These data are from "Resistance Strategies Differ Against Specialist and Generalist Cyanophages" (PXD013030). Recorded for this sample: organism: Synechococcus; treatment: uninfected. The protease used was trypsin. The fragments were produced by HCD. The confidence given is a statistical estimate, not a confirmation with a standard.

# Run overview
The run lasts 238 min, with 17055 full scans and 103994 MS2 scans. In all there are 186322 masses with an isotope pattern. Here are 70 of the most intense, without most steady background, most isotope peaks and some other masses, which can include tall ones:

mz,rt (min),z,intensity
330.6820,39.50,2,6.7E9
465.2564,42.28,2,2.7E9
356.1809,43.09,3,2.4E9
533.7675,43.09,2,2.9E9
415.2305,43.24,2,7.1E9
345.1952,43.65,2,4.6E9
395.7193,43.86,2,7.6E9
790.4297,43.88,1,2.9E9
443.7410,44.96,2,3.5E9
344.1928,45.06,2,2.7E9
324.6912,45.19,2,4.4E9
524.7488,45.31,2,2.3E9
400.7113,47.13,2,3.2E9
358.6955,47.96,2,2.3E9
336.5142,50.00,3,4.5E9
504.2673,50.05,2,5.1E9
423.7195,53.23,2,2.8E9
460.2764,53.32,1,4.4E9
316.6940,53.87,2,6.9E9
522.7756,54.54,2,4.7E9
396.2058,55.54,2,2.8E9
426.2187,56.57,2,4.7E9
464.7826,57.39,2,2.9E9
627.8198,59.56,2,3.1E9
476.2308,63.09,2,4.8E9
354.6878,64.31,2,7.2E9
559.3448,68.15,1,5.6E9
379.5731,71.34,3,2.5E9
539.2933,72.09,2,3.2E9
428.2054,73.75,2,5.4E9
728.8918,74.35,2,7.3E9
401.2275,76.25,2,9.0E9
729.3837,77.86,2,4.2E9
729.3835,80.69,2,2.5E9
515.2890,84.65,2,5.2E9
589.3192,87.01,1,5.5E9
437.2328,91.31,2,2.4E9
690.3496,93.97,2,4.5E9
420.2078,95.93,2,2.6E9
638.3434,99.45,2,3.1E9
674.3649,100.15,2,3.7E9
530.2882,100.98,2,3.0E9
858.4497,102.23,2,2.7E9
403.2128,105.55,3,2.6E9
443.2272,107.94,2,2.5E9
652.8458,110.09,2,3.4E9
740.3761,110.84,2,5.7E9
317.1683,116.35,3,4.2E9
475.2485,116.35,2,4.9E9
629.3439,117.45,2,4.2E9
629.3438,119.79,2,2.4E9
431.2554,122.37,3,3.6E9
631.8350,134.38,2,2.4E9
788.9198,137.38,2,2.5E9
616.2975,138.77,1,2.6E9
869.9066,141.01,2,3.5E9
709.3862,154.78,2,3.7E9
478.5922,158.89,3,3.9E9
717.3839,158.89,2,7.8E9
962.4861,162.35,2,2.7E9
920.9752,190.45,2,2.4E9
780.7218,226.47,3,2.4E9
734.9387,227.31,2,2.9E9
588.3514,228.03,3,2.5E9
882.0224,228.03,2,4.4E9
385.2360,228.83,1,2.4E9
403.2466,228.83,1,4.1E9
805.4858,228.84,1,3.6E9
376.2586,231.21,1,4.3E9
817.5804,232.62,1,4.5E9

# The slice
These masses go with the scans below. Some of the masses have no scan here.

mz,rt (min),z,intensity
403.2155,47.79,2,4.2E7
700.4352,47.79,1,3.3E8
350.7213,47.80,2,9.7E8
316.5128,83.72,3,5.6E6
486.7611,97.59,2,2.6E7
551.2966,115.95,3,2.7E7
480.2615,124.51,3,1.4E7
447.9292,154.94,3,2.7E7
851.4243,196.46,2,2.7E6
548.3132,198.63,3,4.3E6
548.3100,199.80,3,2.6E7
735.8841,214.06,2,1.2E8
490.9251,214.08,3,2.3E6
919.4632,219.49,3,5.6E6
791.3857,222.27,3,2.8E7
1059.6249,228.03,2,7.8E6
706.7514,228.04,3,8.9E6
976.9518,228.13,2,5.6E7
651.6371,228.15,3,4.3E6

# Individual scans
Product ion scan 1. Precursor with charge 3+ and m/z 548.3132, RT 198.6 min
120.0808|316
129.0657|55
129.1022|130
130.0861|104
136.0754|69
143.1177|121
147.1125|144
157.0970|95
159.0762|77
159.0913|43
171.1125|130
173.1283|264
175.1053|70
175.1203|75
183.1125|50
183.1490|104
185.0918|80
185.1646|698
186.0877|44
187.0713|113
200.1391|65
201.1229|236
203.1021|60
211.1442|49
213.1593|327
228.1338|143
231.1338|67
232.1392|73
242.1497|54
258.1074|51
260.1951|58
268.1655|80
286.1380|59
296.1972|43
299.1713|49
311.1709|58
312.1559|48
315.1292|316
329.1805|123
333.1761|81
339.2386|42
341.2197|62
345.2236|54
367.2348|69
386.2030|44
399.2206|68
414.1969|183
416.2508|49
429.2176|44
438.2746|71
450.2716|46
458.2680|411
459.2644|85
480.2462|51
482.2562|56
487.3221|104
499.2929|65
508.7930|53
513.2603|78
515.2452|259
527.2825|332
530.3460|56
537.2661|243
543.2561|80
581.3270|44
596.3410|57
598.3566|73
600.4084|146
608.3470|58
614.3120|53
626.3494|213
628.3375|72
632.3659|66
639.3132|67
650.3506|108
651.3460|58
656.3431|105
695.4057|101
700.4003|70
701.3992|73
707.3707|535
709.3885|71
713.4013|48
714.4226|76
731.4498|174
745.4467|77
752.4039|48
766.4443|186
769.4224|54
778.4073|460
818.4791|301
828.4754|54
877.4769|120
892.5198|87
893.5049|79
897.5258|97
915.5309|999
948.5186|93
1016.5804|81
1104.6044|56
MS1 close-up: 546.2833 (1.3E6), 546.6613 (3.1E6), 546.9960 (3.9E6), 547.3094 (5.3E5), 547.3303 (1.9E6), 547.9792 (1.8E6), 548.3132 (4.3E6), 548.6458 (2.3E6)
Candidate sequences:
1. SLQPIGVAVAGLGFGEK, probability 90%
Identified fragments: 147.11 y1, 333.18 y3, 480.25 y4, 537.27 y5, 650.35 y6, 707.37 y7, 778.41 y8, 877.48 y9, 948.52 y10, 1104.60 y12, 201.12 b2, 329.18 b3, 596.34 b6, 695.41 b7, 766.44 b8, 129.10 y1-H2O, 130.09 y1-NH3, 183.11 b2-H2O, 311.17 b3-H2O, 312.16 b3-NH3, 173.13 a2, 228.13 internal-GVA, 242.15 internal-AVA, 268.17 internal-PIG, 299.17 internal-AVAG, 341.22 internal-IGVA, 367.23 internal-PIGV, 120.08 immonium F

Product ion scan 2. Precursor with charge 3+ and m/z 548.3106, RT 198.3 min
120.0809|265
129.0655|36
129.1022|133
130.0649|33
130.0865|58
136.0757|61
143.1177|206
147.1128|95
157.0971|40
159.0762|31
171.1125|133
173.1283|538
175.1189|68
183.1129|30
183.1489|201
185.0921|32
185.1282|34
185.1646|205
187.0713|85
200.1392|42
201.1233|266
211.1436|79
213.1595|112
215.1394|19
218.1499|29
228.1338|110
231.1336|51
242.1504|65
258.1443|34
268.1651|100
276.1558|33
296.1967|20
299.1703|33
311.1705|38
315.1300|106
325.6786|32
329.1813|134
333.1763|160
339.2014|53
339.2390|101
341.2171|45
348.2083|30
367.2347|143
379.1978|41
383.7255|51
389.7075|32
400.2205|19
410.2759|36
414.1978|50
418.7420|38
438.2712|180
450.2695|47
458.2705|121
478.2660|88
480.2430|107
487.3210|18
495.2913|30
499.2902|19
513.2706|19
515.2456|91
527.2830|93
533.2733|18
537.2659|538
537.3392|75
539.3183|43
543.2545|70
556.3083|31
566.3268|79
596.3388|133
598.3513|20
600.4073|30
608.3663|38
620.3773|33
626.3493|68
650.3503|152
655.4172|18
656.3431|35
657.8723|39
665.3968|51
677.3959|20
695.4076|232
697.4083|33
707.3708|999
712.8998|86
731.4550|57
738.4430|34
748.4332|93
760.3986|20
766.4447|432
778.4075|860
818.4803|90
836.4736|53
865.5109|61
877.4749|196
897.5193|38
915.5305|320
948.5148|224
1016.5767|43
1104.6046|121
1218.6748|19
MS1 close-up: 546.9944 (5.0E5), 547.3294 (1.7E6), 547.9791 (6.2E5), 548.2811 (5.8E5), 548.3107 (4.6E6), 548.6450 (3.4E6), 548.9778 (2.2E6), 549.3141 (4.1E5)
Same precursor as scan 1 and at about the same time. Shared peaks include that scan's y4, y5, y6, y7, y8, y9, y10 and y12.
Candidate sequences:
1. SLQPIGVAVAGLGFGEK, probability 99%
Identified fragments: 147.11 y1, 276.16 y2, 333.18 y3, 480.24 y4, 537.27 y5, 650.35 y6, 325.68 y6^2+, 707.37 y7, 778.41 y8, 389.71 y8^2+, 877.47 y9, 948.51 y10, 1104.60 y12, 657.87 y14^2+, 201.12 b2, 329.18 b3, 539.32 b5, 596.34 b6, 695.41 b7, 766.44 b8, 865.51 b9, 129.10 y1-H2O, 130.09 y1-NH3, 258.14 y2-H2O, 760.40 y8-H2O, 712.90 y15-H2O^2+, 183.11 b2-H2O, 311.17 b3-H2O, 677.40 b7-H2O, 748.43 b8-H2O, 173.13 a2, 129.07 internal-AG, 143.12 internal-IG-CO, 157.10 internal-GV, 159.08 internal-GE-CO, 171.11 internal-IG, 183.15 internal-PI-CO, 187.07 internal-GE, 211.14 internal-PI, 228.13 internal-GVA, 242.15 internal-LQ, 268.17 internal-PIG, 299.17 internal-AVAG, 339.20 internal-LQP, 341.22 internal-IGVA, 367.23 internal-PIGV, 438.27 internal-PIGVA, 537.34 internal-PIGVAV, 120.08 immonium F

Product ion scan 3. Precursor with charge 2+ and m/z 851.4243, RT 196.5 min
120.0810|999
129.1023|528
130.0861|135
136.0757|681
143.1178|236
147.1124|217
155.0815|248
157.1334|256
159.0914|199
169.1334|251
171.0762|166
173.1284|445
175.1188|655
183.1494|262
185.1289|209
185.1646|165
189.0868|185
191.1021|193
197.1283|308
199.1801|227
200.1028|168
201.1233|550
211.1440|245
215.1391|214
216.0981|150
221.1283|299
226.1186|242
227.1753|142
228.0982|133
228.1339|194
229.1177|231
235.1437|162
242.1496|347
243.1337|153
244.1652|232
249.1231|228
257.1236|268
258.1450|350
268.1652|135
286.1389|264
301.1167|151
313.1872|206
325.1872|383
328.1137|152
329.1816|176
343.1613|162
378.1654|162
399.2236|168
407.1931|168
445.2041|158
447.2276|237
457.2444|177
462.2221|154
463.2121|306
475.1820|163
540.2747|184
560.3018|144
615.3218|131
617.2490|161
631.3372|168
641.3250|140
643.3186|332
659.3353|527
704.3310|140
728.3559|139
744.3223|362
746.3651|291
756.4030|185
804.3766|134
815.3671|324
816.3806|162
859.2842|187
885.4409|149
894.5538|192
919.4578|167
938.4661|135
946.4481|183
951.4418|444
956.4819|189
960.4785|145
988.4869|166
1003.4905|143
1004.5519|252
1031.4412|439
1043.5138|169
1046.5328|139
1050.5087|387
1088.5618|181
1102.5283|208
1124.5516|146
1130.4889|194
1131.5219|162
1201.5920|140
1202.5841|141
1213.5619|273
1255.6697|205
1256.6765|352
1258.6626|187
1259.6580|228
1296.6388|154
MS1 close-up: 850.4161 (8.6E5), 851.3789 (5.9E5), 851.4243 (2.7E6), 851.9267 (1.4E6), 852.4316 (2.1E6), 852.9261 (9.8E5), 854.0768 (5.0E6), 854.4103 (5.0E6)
Candidate sequences:
1. SLQQWLEASPVQAGST, probability 99%
Identified fragments: 463.21 y5, 659.34 y7, 746.37 y8, 946.45 y10, 201.12 b2, 329.18 b3, 457.24 b4, 643.32 b5, 756.40 b6, 885.44 b7, 956.48 b8, 1043.51 b9, 189.09 y2-H2O, 445.20 y5-H2O, 641.33 y7-H2O, 728.36 y8-H2O, 938.47 b8-H2O, 173.13 a2, 615.32 a5, 159.09 immonium W

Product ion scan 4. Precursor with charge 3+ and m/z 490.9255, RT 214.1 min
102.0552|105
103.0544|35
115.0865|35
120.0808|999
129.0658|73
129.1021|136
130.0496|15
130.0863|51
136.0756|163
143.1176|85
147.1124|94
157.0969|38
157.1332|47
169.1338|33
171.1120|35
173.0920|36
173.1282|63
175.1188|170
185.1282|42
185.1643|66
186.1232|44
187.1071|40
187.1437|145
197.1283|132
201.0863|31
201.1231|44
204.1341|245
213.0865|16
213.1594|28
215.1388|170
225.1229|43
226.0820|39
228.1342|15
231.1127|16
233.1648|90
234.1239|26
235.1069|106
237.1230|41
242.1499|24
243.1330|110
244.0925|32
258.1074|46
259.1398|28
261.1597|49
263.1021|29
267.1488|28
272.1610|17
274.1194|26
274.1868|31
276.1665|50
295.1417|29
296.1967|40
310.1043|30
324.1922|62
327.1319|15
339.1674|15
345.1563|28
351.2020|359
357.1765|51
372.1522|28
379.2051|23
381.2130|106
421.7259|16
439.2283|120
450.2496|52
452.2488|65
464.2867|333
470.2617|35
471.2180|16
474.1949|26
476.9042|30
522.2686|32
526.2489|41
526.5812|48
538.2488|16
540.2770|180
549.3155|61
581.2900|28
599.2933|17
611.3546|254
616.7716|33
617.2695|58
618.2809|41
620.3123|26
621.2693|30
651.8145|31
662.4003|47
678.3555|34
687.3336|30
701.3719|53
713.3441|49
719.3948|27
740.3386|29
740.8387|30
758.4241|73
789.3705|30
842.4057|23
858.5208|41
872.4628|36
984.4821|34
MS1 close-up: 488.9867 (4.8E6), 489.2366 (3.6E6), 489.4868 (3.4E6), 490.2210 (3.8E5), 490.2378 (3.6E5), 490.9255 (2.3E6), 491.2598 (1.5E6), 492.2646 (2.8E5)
Candidate sequences:
1. ELVGAENFFLFGK, probability 99%
Identified fragments: 147.11 y1, 204.13 y2, 351.20 y3, 464.29 y4, 611.35 y5, 758.42 y6, 872.46 y7, 243.13 b2, 470.26 b5, 713.34 b7, 129.10 y1-H2O, 130.09 y1-NH3, 186.12 y2-H2O, 187.11 y2-NH3, 984.48 y8-NH3, 225.12 b2-H2O, 324.19 b3-H2O, 381.21 b4-H2O, 452.25 b5-H2O, 581.29 b6-H2O, 842.41 b8-H2O, 102.06 a1, 215.14 a2, 129.07 internal-GA, 157.10 internal-VG, 173.09 internal-AE-CO, 185.16 internal-LV-CO, 201.09 internal-AE, 213.16 internal-LV, 226.08 internal-EN-H2O, 228.13 internal-VGA, 233.16 internal-FL-CO, 244.09 internal-EN, 258.11 internal-GAE, 261.16 internal-FL, 267.15 internal-FF-CO, 295.14 internal-FF, 357.18 internal-VGAE, 372.15 internal-GAEN, 522.27 internal-NFFL, 120.08 immonium F

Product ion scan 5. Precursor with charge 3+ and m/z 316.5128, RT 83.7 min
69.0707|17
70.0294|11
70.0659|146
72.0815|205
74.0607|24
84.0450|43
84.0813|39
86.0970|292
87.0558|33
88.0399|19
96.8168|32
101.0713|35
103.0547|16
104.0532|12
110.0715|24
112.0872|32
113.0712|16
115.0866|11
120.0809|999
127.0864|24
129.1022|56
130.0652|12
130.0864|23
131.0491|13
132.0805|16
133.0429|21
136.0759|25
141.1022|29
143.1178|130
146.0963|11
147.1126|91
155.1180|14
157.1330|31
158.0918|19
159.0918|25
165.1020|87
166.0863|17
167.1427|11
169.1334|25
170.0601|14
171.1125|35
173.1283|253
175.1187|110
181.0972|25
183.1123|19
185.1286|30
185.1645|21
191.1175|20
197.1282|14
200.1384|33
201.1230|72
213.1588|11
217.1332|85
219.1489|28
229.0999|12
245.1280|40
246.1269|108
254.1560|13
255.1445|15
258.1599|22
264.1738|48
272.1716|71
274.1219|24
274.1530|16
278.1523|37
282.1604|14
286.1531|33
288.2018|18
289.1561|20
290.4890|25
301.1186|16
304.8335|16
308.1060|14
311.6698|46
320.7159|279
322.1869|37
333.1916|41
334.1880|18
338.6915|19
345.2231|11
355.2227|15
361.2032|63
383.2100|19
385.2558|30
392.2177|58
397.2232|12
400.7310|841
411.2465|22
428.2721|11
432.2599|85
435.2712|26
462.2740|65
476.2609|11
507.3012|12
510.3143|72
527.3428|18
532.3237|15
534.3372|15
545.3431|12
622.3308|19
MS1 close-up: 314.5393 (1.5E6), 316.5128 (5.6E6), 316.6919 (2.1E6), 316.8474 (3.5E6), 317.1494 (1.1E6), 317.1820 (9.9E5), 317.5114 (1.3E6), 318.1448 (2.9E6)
Candidate sequences:
1. FC[+57.0215]IVRPR, probability 99%
Identified fragments: 175.12 y1, 272.17 y2, 428.27 y3, 527.34 y4, 264.17 y4^2+, 320.72 y5^2+, 400.73 y6^2+, 308.11 b2, 158.09 y1-NH3, 255.14 y2-NH3, 411.25 y3-NH3, 510.31 y4-NH3, 392.22 y6-NH3^2+, 185.16 internal-IV-CO, 213.16 internal-IV, 246.13 internal-C[+57.0215]I-CO, 274.12 internal-C[+57.0215]I, 70.07 immonium P, 72.08 immonium V, 86.10 immonium L/I, 112.09 immonium R-NH3, 120.08 immonium F, 133.04 immonium C(cam)

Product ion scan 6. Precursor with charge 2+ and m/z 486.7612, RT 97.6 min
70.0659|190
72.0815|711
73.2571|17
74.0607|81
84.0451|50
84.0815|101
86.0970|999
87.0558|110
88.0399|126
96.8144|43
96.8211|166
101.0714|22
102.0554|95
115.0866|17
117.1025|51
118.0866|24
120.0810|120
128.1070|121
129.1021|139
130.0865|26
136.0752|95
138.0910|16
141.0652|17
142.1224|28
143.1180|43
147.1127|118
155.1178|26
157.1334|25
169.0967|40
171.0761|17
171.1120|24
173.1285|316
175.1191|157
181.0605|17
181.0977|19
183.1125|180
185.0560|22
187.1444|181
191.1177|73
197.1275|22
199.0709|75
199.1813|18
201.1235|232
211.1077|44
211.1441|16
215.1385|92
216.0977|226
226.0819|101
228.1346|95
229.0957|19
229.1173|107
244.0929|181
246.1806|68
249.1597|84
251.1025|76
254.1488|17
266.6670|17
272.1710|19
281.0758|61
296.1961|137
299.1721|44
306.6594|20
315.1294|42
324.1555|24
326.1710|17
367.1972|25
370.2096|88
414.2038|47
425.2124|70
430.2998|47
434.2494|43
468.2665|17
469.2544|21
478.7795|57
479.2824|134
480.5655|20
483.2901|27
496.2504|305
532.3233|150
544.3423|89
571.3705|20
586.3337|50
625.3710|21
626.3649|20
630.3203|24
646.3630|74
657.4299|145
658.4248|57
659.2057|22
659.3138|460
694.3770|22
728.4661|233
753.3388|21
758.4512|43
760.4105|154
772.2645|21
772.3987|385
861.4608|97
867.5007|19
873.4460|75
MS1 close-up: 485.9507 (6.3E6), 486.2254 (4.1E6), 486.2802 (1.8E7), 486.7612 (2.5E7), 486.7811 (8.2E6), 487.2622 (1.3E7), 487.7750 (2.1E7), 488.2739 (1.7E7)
Candidate sequences:
1. VTLYASYR, probability 99%
Identified fragments: 175.12 y1, 425.21 y3, 496.25 y4, 659.31 y5, 772.40 y6, 873.45 y7, 201.12 b2, 183.11 b2-H2O, 296.20 b3-H2O, 173.13 a2, 187.14 internal-TL-CO, 197.13 internal-TL-H2O, 215.14 internal-TL, 251.10 internal-SY, 72.08 immonium V, 74.06 immonium T, 86.10 immonium L/I, 136.08 immonium Y

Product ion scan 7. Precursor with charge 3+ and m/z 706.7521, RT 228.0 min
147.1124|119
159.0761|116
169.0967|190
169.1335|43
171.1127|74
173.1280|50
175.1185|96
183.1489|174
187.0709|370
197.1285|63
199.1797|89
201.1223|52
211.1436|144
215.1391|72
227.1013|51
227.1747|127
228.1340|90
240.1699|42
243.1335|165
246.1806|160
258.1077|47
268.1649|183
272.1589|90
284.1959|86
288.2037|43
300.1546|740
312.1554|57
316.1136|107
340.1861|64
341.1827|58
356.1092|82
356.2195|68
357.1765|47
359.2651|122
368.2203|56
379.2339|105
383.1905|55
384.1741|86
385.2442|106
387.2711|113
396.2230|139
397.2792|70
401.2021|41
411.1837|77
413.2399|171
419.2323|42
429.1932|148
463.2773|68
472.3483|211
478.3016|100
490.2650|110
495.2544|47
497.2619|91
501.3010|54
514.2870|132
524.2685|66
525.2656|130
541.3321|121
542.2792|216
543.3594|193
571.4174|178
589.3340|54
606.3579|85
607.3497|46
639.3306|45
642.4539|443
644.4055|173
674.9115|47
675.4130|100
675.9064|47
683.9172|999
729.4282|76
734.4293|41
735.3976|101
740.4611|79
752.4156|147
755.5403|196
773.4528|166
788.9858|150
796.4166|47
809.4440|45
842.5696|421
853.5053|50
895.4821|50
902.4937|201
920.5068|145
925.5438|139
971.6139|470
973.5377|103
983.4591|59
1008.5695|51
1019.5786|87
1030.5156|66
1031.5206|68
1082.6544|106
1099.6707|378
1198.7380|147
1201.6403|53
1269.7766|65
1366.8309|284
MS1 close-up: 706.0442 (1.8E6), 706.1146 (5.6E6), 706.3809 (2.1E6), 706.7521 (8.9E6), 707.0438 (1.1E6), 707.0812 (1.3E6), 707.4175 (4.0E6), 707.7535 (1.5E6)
Candidate sequences:
1. GELLEPLPAVQESLAVLLVK, probability 99%
Identified fragments: 147.11 y1, 246.18 y2, 359.27 y3, 472.35 y4, 571.42 y5, 642.45 y6, 755.54 y7, 842.57 y8, 971.61 y9, 1099.67 y10, 1198.74 y11, 1269.78 y12, 1366.83 y13, 683.92 y13^2+, 740.46 y14^2+, 788.99 y15^2+, 853.51 y16^2+, 187.07 b2, 300.15 b3, 413.24 b4, 542.28 b5, 639.33 b6, 752.42 b7, 920.51 b9, 1019.58 b10, 541.33 y10-H2O^2+, 674.91 y13-H2O^2+, 524.27 b5-H2O, 902.49 b9-H2O, 159.08 a2, 272.16 a3, 385.24 a4, 514.29 a5, 169.10 internal-PA, 171.11 internal-AV, 173.13 internal-SL-CO, 183.15 internal-PL-CO, 199.18 internal-LL-CO, 201.12 internal-SL, 211.14 internal-PL, 215.14 internal-EL-CO, 227.10 internal-EP, 227.17 internal-LL, 228.13 internal-VQ, 243.13 internal-EL, 258.11 internal-QE, 268.16 internal-PAV, 284.20 internal-LAV, 340.19 internal-LEP, 356.22 internal-ELL, 357.18 internal-VQE, 379.23 internal-PLPA, 396.22 internal-PAVQ, 397.28 internal-LAVL, 401.20 internal-ESLA, 478.30 internal-PLPAV, 525.27 internal-PAVQE, 606.36 internal-PLPAVQ

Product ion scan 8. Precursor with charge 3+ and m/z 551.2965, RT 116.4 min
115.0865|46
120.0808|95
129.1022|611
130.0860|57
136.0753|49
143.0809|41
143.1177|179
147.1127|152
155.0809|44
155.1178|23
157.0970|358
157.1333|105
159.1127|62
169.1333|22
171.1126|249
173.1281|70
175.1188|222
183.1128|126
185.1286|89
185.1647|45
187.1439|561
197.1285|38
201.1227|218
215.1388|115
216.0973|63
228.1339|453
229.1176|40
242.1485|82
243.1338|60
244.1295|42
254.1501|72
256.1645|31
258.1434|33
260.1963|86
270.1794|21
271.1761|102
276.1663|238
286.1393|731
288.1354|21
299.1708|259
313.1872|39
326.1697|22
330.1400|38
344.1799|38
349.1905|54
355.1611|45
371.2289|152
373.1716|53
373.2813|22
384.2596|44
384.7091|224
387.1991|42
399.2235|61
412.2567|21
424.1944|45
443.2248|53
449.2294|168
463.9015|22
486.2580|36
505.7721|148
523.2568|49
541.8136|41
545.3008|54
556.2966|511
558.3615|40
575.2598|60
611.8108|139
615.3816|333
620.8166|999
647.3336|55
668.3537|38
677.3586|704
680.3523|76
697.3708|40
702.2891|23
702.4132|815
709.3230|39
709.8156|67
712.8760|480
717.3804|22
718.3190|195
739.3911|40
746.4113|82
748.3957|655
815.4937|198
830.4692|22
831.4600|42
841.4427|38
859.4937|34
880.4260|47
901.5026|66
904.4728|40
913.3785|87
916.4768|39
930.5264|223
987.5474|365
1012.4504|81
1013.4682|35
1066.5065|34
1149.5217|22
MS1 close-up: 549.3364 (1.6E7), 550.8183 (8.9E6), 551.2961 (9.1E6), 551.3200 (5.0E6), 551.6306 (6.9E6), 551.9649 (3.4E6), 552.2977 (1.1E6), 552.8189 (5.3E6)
Candidate sequences:
1. GVAAIETIEAPGRPDR, probability 99%
Identified fragments: 175.12 y1, 387.20 y3, 697.37 y6, 349.19 y6^2+, 384.71 y7^2+, 449.23 y8^2+, 505.77 y9^2+, 556.30 y10^2+, 620.82 y11^2+, 677.36 y12^2+, 712.88 y13^2+, 748.40 y14^2+, 157.10 b2, 228.13 b3, 299.17 b4, 412.26 b5, 739.39 b15^2+, 680.35 y6-NH3, 880.43 y8-NH3, 611.81 y11-H2O^2+, 668.35 y12-H2O^2+, 129.10 a2, 271.18 a4, 384.26 a5, 115.09 internal-AA-CO, 143.08 internal-AA, 143.12 internal-VA-CO, 155.08 internal-PG, 157.13 internal-AI-CO, 171.11 internal-VA, 185.13 internal-AI, 187.14 internal-TI-CO, 197.13 internal-TI-H2O, 215.14 internal-TI, 242.15 internal-VAA, 243.13 internal-IE, 256.16 internal-AAI, 326.17 internal-IET-H2O, 344.18 internal-IET, 355.16 internal-EAPG

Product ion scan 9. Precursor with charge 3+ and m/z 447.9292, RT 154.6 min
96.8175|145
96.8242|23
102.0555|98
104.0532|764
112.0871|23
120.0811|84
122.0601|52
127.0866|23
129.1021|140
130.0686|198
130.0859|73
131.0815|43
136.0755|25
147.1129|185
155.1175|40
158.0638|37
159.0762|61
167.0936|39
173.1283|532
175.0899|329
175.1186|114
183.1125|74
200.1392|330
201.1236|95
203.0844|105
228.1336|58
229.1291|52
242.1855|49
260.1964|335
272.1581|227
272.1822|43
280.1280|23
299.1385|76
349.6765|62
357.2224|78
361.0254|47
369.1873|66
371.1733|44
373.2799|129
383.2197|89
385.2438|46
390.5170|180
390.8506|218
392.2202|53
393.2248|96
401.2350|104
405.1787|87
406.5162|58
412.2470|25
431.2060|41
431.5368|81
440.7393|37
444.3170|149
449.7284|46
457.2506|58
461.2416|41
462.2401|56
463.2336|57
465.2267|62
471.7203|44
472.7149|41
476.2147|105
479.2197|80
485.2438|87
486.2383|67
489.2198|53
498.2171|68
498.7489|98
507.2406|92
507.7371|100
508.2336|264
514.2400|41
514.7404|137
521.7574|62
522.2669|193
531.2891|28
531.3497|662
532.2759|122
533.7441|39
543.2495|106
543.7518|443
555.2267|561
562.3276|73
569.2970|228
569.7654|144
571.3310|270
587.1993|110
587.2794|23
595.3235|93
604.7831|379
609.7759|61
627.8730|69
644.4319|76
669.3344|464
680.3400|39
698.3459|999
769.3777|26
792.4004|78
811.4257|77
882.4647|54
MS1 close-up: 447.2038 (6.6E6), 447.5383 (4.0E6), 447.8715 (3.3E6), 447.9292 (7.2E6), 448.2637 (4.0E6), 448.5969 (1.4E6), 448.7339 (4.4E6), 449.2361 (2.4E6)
Candidate sequences:
1. SIRPDEISAILK, probability 99%
Identified fragments: 147.11 y1, 260.20 y2, 373.28 y3, 444.32 y4, 531.35 y5, 644.43 y6, 571.33 y10^2+, 627.87 y11^2+, 201.12 b2, 357.22 b3, 569.30 b5, 698.35 b6, 349.68 b6^2+, 811.43 b7, 129.10 y1-H2O, 130.09 y1-NH3, 242.19 y2-H2O, 562.33 y10-H2O^2+, 183.11 b2-H2O, 680.34 b6-H2O, 173.13 a2, 272.16 internal-ISA, 369.19 internal-RPD, 385.24 internal-ISAI, 102.06 immonium E, 112.09 immonium R-NH3

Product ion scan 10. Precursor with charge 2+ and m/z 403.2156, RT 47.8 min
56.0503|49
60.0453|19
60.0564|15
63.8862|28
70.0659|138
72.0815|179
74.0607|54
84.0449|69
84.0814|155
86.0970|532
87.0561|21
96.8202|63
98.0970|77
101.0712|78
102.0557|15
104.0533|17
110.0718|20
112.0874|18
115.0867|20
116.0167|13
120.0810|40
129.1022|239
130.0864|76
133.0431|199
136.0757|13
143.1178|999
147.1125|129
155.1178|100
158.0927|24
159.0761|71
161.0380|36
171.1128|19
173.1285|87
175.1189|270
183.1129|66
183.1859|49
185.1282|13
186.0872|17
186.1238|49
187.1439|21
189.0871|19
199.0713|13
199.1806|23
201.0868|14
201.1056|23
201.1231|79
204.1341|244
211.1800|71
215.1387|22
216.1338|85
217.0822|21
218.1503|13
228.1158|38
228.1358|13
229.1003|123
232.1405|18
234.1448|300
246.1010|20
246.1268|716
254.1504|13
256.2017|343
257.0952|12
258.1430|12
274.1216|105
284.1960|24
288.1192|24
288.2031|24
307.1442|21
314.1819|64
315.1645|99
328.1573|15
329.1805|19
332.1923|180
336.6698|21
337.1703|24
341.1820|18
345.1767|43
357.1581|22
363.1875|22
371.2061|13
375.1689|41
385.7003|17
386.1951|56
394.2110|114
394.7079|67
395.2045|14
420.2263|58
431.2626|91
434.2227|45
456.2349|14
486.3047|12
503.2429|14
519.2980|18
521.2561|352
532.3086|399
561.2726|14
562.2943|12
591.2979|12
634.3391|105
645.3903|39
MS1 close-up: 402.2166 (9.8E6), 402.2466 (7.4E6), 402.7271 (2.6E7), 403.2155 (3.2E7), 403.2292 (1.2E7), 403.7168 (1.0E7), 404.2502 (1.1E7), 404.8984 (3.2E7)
Candidate sequences:
1. C[+57.0215]LTVQGK, probability 99%
Identified fragments: 147.11 y1, 204.13 y2, 332.19 y3, 431.26 y4, 216.13 y4^2+, 532.31 y5, 645.39 y6, 274.12 b2, 375.17 b3, 129.10 y1-H2O, 130.09 y1-NH3, 186.12 y2-H2O, 314.18 y3-H2O, 315.16 y3-NH3, 258.14 y5-NH3^2+, 357.16 b3-H2O, 133.04 a1, 246.13 a2, 394.21 precursor-H2O^2+, 329.18 internal-TVQ, 72.08 immonium V, 74.06 immonium T, 84.04 immonium Q-NH3, 84.08 immonium K-NH3, 86.10 immonium L/I, 101.07 immonium Q

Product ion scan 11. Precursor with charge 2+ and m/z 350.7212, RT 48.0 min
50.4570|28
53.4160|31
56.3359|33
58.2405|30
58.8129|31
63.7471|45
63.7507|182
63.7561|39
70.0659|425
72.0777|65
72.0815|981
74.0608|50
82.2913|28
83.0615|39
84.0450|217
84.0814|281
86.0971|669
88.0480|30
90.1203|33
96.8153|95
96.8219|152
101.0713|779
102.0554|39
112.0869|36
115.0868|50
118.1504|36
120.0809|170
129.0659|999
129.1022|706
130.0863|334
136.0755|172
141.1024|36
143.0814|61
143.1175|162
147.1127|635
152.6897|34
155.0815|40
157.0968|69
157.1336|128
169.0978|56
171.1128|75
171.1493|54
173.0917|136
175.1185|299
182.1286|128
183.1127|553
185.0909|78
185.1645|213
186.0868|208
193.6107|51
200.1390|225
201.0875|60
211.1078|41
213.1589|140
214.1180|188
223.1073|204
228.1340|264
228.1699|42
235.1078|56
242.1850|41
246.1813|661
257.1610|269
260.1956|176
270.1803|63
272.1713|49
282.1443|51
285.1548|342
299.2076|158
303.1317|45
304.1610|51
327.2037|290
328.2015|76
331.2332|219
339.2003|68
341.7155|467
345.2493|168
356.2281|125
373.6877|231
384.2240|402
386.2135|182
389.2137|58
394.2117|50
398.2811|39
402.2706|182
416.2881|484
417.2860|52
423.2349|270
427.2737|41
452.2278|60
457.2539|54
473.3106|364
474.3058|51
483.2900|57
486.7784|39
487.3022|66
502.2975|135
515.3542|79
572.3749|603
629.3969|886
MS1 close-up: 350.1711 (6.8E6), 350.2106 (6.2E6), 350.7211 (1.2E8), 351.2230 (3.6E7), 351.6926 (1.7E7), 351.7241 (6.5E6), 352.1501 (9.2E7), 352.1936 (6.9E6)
Candidate sequences:
1. QVAAALK, probability 99%
Identified fragments: 147.11 y1, 260.20 y2, 331.23 y3, 402.27 y4, 473.31 y5, 572.37 y6, 228.13 b2, 129.10 y1-H2O, 130.09 y1-NH3, 242.19 y2-H2O, 211.11 b2-NH3, 282.14 b3-NH3, 423.23 b5-H2O, 101.07 a1, 200.14 a2, 341.72 precursor-H2O^2+, 214.12 internal-AAA, 327.20 internal-AAAL, 72.08 immonium V, 84.05 immonium Q-NH3, 84.08 immonium K-NH3, 86.10 immonium L/I

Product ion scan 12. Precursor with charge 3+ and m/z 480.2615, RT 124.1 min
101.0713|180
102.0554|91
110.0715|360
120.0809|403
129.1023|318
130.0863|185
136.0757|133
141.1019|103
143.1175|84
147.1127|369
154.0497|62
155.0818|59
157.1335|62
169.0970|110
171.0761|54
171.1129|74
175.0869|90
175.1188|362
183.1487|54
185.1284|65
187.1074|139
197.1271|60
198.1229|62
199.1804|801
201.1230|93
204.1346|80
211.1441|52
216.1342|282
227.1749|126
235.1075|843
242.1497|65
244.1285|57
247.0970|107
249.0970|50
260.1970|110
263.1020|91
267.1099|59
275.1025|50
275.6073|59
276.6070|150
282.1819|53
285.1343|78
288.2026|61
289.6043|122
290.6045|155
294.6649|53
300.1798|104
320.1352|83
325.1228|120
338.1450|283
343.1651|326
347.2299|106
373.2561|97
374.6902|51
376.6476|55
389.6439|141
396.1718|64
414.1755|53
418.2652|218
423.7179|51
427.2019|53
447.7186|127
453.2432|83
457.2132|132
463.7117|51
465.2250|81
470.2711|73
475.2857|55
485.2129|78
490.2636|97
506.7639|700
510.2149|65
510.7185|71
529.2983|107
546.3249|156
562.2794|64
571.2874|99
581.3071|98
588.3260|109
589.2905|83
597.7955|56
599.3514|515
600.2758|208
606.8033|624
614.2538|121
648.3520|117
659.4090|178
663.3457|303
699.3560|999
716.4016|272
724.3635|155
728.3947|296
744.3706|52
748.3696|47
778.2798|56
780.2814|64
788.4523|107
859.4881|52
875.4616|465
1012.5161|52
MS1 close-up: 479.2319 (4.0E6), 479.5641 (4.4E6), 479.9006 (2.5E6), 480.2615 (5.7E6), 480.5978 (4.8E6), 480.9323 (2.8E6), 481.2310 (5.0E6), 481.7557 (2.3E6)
Candidate sequences:
1. LIAEHFEPEVVR, probability 99%
Identified fragments: 175.12 y1, 373.26 y3, 599.35 y5, 300.18 y5^2+, 728.39 y6, 875.46 y7, 1012.52 y8, 506.76 y8^2+, 571.29 y9^2+, 606.80 y10^2+, 663.35 y11^2+, 227.17 b2, 562.28 y9-H2O^2+, 597.80 y10-H2O^2+, 199.18 a2, 320.14 internal-AEH-H2O, 338.15 internal-AEH, 414.18 internal-EHF, 485.21 internal-AEHF, 102.06 immonium E, 110.07 immonium H, 120.08 immonium F

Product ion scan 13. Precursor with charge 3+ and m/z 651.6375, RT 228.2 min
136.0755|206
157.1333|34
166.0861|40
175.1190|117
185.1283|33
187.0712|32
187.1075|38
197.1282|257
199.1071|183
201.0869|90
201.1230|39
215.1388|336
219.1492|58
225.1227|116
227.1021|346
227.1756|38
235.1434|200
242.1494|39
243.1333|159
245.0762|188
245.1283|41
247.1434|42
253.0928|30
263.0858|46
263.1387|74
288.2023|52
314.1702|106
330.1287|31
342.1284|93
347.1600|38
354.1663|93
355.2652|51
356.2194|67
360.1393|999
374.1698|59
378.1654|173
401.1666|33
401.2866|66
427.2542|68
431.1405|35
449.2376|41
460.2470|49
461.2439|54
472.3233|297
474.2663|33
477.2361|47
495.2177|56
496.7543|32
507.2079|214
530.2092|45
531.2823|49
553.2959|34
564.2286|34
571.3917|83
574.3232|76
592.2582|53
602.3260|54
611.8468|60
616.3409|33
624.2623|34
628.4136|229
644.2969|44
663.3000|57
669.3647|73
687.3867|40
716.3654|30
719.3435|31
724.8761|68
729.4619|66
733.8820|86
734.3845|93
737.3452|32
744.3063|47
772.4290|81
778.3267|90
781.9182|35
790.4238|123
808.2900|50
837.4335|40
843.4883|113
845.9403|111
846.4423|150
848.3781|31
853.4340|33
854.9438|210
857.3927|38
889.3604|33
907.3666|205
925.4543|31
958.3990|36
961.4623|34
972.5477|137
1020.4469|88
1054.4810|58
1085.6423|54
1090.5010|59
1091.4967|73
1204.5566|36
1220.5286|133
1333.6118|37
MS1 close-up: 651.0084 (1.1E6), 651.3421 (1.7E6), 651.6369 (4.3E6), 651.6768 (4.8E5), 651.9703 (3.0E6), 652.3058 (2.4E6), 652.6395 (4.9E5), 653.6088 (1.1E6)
Candidate sequences:
1. VYDVDADELAELLFPED, probability 99%
Identified fragments: 263.09 y2, 360.14 y3, 507.21 y4, 263.14 b2, 378.17 b3, 477.24 b4, 592.26 b5, 663.30 b6, 778.33 b7, 907.37 b8, 1020.45 b9, 1091.50 b10, 1220.53 b11, 1333.61 b12, 245.08 y2-H2O, 342.13 y3-H2O, 245.13 b2-H2O, 889.36 b8-H2O, 235.14 a2, 449.24 a4, 314.17 internal-ELA, 330.13 internal-DVD, 356.22 internal-ELL, 374.17 internal-FPE, 401.17 internal-DVDA, 427.25 internal-LAEL, 431.14 internal-DADE, 136.08 immonium Y
Probably mixed in: EIELEDHIENTGVALIR/3 at m/z 651.01, with 175.12 y1, 243.13 b2, 288.20 y2, 401.29 y3, 472.32 y4, 571.39 y5, 628.41 y6, 729.46 y7, 972.55 y9

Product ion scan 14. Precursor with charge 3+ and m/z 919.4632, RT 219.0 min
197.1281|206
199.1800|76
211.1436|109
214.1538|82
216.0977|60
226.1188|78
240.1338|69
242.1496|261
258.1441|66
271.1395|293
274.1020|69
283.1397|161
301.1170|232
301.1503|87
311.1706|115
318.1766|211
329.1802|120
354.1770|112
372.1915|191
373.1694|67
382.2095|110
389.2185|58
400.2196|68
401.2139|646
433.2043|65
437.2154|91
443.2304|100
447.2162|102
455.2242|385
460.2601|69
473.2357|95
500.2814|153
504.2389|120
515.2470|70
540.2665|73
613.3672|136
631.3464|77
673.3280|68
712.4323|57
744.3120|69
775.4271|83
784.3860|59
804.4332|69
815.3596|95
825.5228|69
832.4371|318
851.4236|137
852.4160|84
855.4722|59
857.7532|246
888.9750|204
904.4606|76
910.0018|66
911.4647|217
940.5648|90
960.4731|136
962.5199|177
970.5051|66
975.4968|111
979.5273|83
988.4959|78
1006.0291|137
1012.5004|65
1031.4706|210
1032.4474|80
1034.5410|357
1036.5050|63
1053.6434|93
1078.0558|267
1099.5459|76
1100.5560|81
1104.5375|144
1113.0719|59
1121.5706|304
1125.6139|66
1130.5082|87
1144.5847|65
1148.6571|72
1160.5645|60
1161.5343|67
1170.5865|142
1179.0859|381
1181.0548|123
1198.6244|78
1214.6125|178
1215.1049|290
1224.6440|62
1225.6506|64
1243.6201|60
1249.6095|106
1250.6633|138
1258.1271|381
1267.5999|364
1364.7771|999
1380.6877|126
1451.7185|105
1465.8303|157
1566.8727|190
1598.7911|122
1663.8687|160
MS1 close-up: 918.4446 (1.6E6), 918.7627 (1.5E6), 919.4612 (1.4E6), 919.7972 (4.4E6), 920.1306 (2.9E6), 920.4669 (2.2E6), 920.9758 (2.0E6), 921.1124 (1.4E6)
Candidate sequences:
1. AAVSADSSGSFIGGGELASLKSFIADGNK, probability 99%
Identified fragments: 318.18 y3, 433.20 y4, 504.24 y5, 851.42 y8, 979.53 y9, 1250.66 y12, 775.43 y15^2+, 1663.87 y17, 832.44 y17^2+, 888.98 y18^2+, 962.52 y19^2+, 1006.03 y20^2+, 1034.54 y21^2+, 1078.06 y22^2+, 1121.57 y23^2+, 1179.09 y24^2+, 1214.61 y25^2+, 1258.13 y26^2+, 242.15 b3, 329.18 b4, 400.22 b5, 515.25 b6, 301.15 y3-NH3, 1113.07 y23-NH3^2+, 1170.59 y24-NH3^2+, 1249.61 y26-NH3^2+, 311.17 b4-H2O, 382.21 b5-H2O, 815.36 b10-H2O, 988.50 b22-NH3^2+, 214.15 a3, 240.13 internal-AVS-H2O, 258.14 internal-AVS, 274.10 internal-SAD, 301.12 internal-GGGE, 373.17 internal-VSAD, 1215.10 y25^2+ M+1

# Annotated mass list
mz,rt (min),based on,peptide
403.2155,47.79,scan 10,C[+57.0215]LTVQGK
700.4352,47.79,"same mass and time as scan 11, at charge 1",QVAAALK
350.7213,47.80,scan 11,QVAAALK
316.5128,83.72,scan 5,FC[+57.0215]IVRPR
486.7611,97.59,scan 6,VTLYASYR
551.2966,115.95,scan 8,GVAAIETIEAPGRPDR
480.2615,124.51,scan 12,LIAEHFEPEVVR
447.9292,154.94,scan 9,SIRPDEISAILK
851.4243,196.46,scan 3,SLQQWLEASPVQAGST
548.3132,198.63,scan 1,SLQPIGVAVAGLGFGEK
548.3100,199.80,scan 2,SLQPIGVAVAGLGFGEK
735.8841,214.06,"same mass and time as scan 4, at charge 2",ELVGAENFFLFGK
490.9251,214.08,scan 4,ELVGAENFFLFGK
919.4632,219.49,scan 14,AAVSADSSGSFIGGGELASLKSFIADGNK
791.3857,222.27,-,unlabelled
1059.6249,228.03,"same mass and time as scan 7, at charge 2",GELLEPLPAVQESLAVLLVK
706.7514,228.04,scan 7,GELLEPLPAVQESLAVLLVK
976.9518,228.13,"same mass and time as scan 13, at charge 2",VYDVDADELAELLFPED
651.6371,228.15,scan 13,VYDVDADELAELLFPED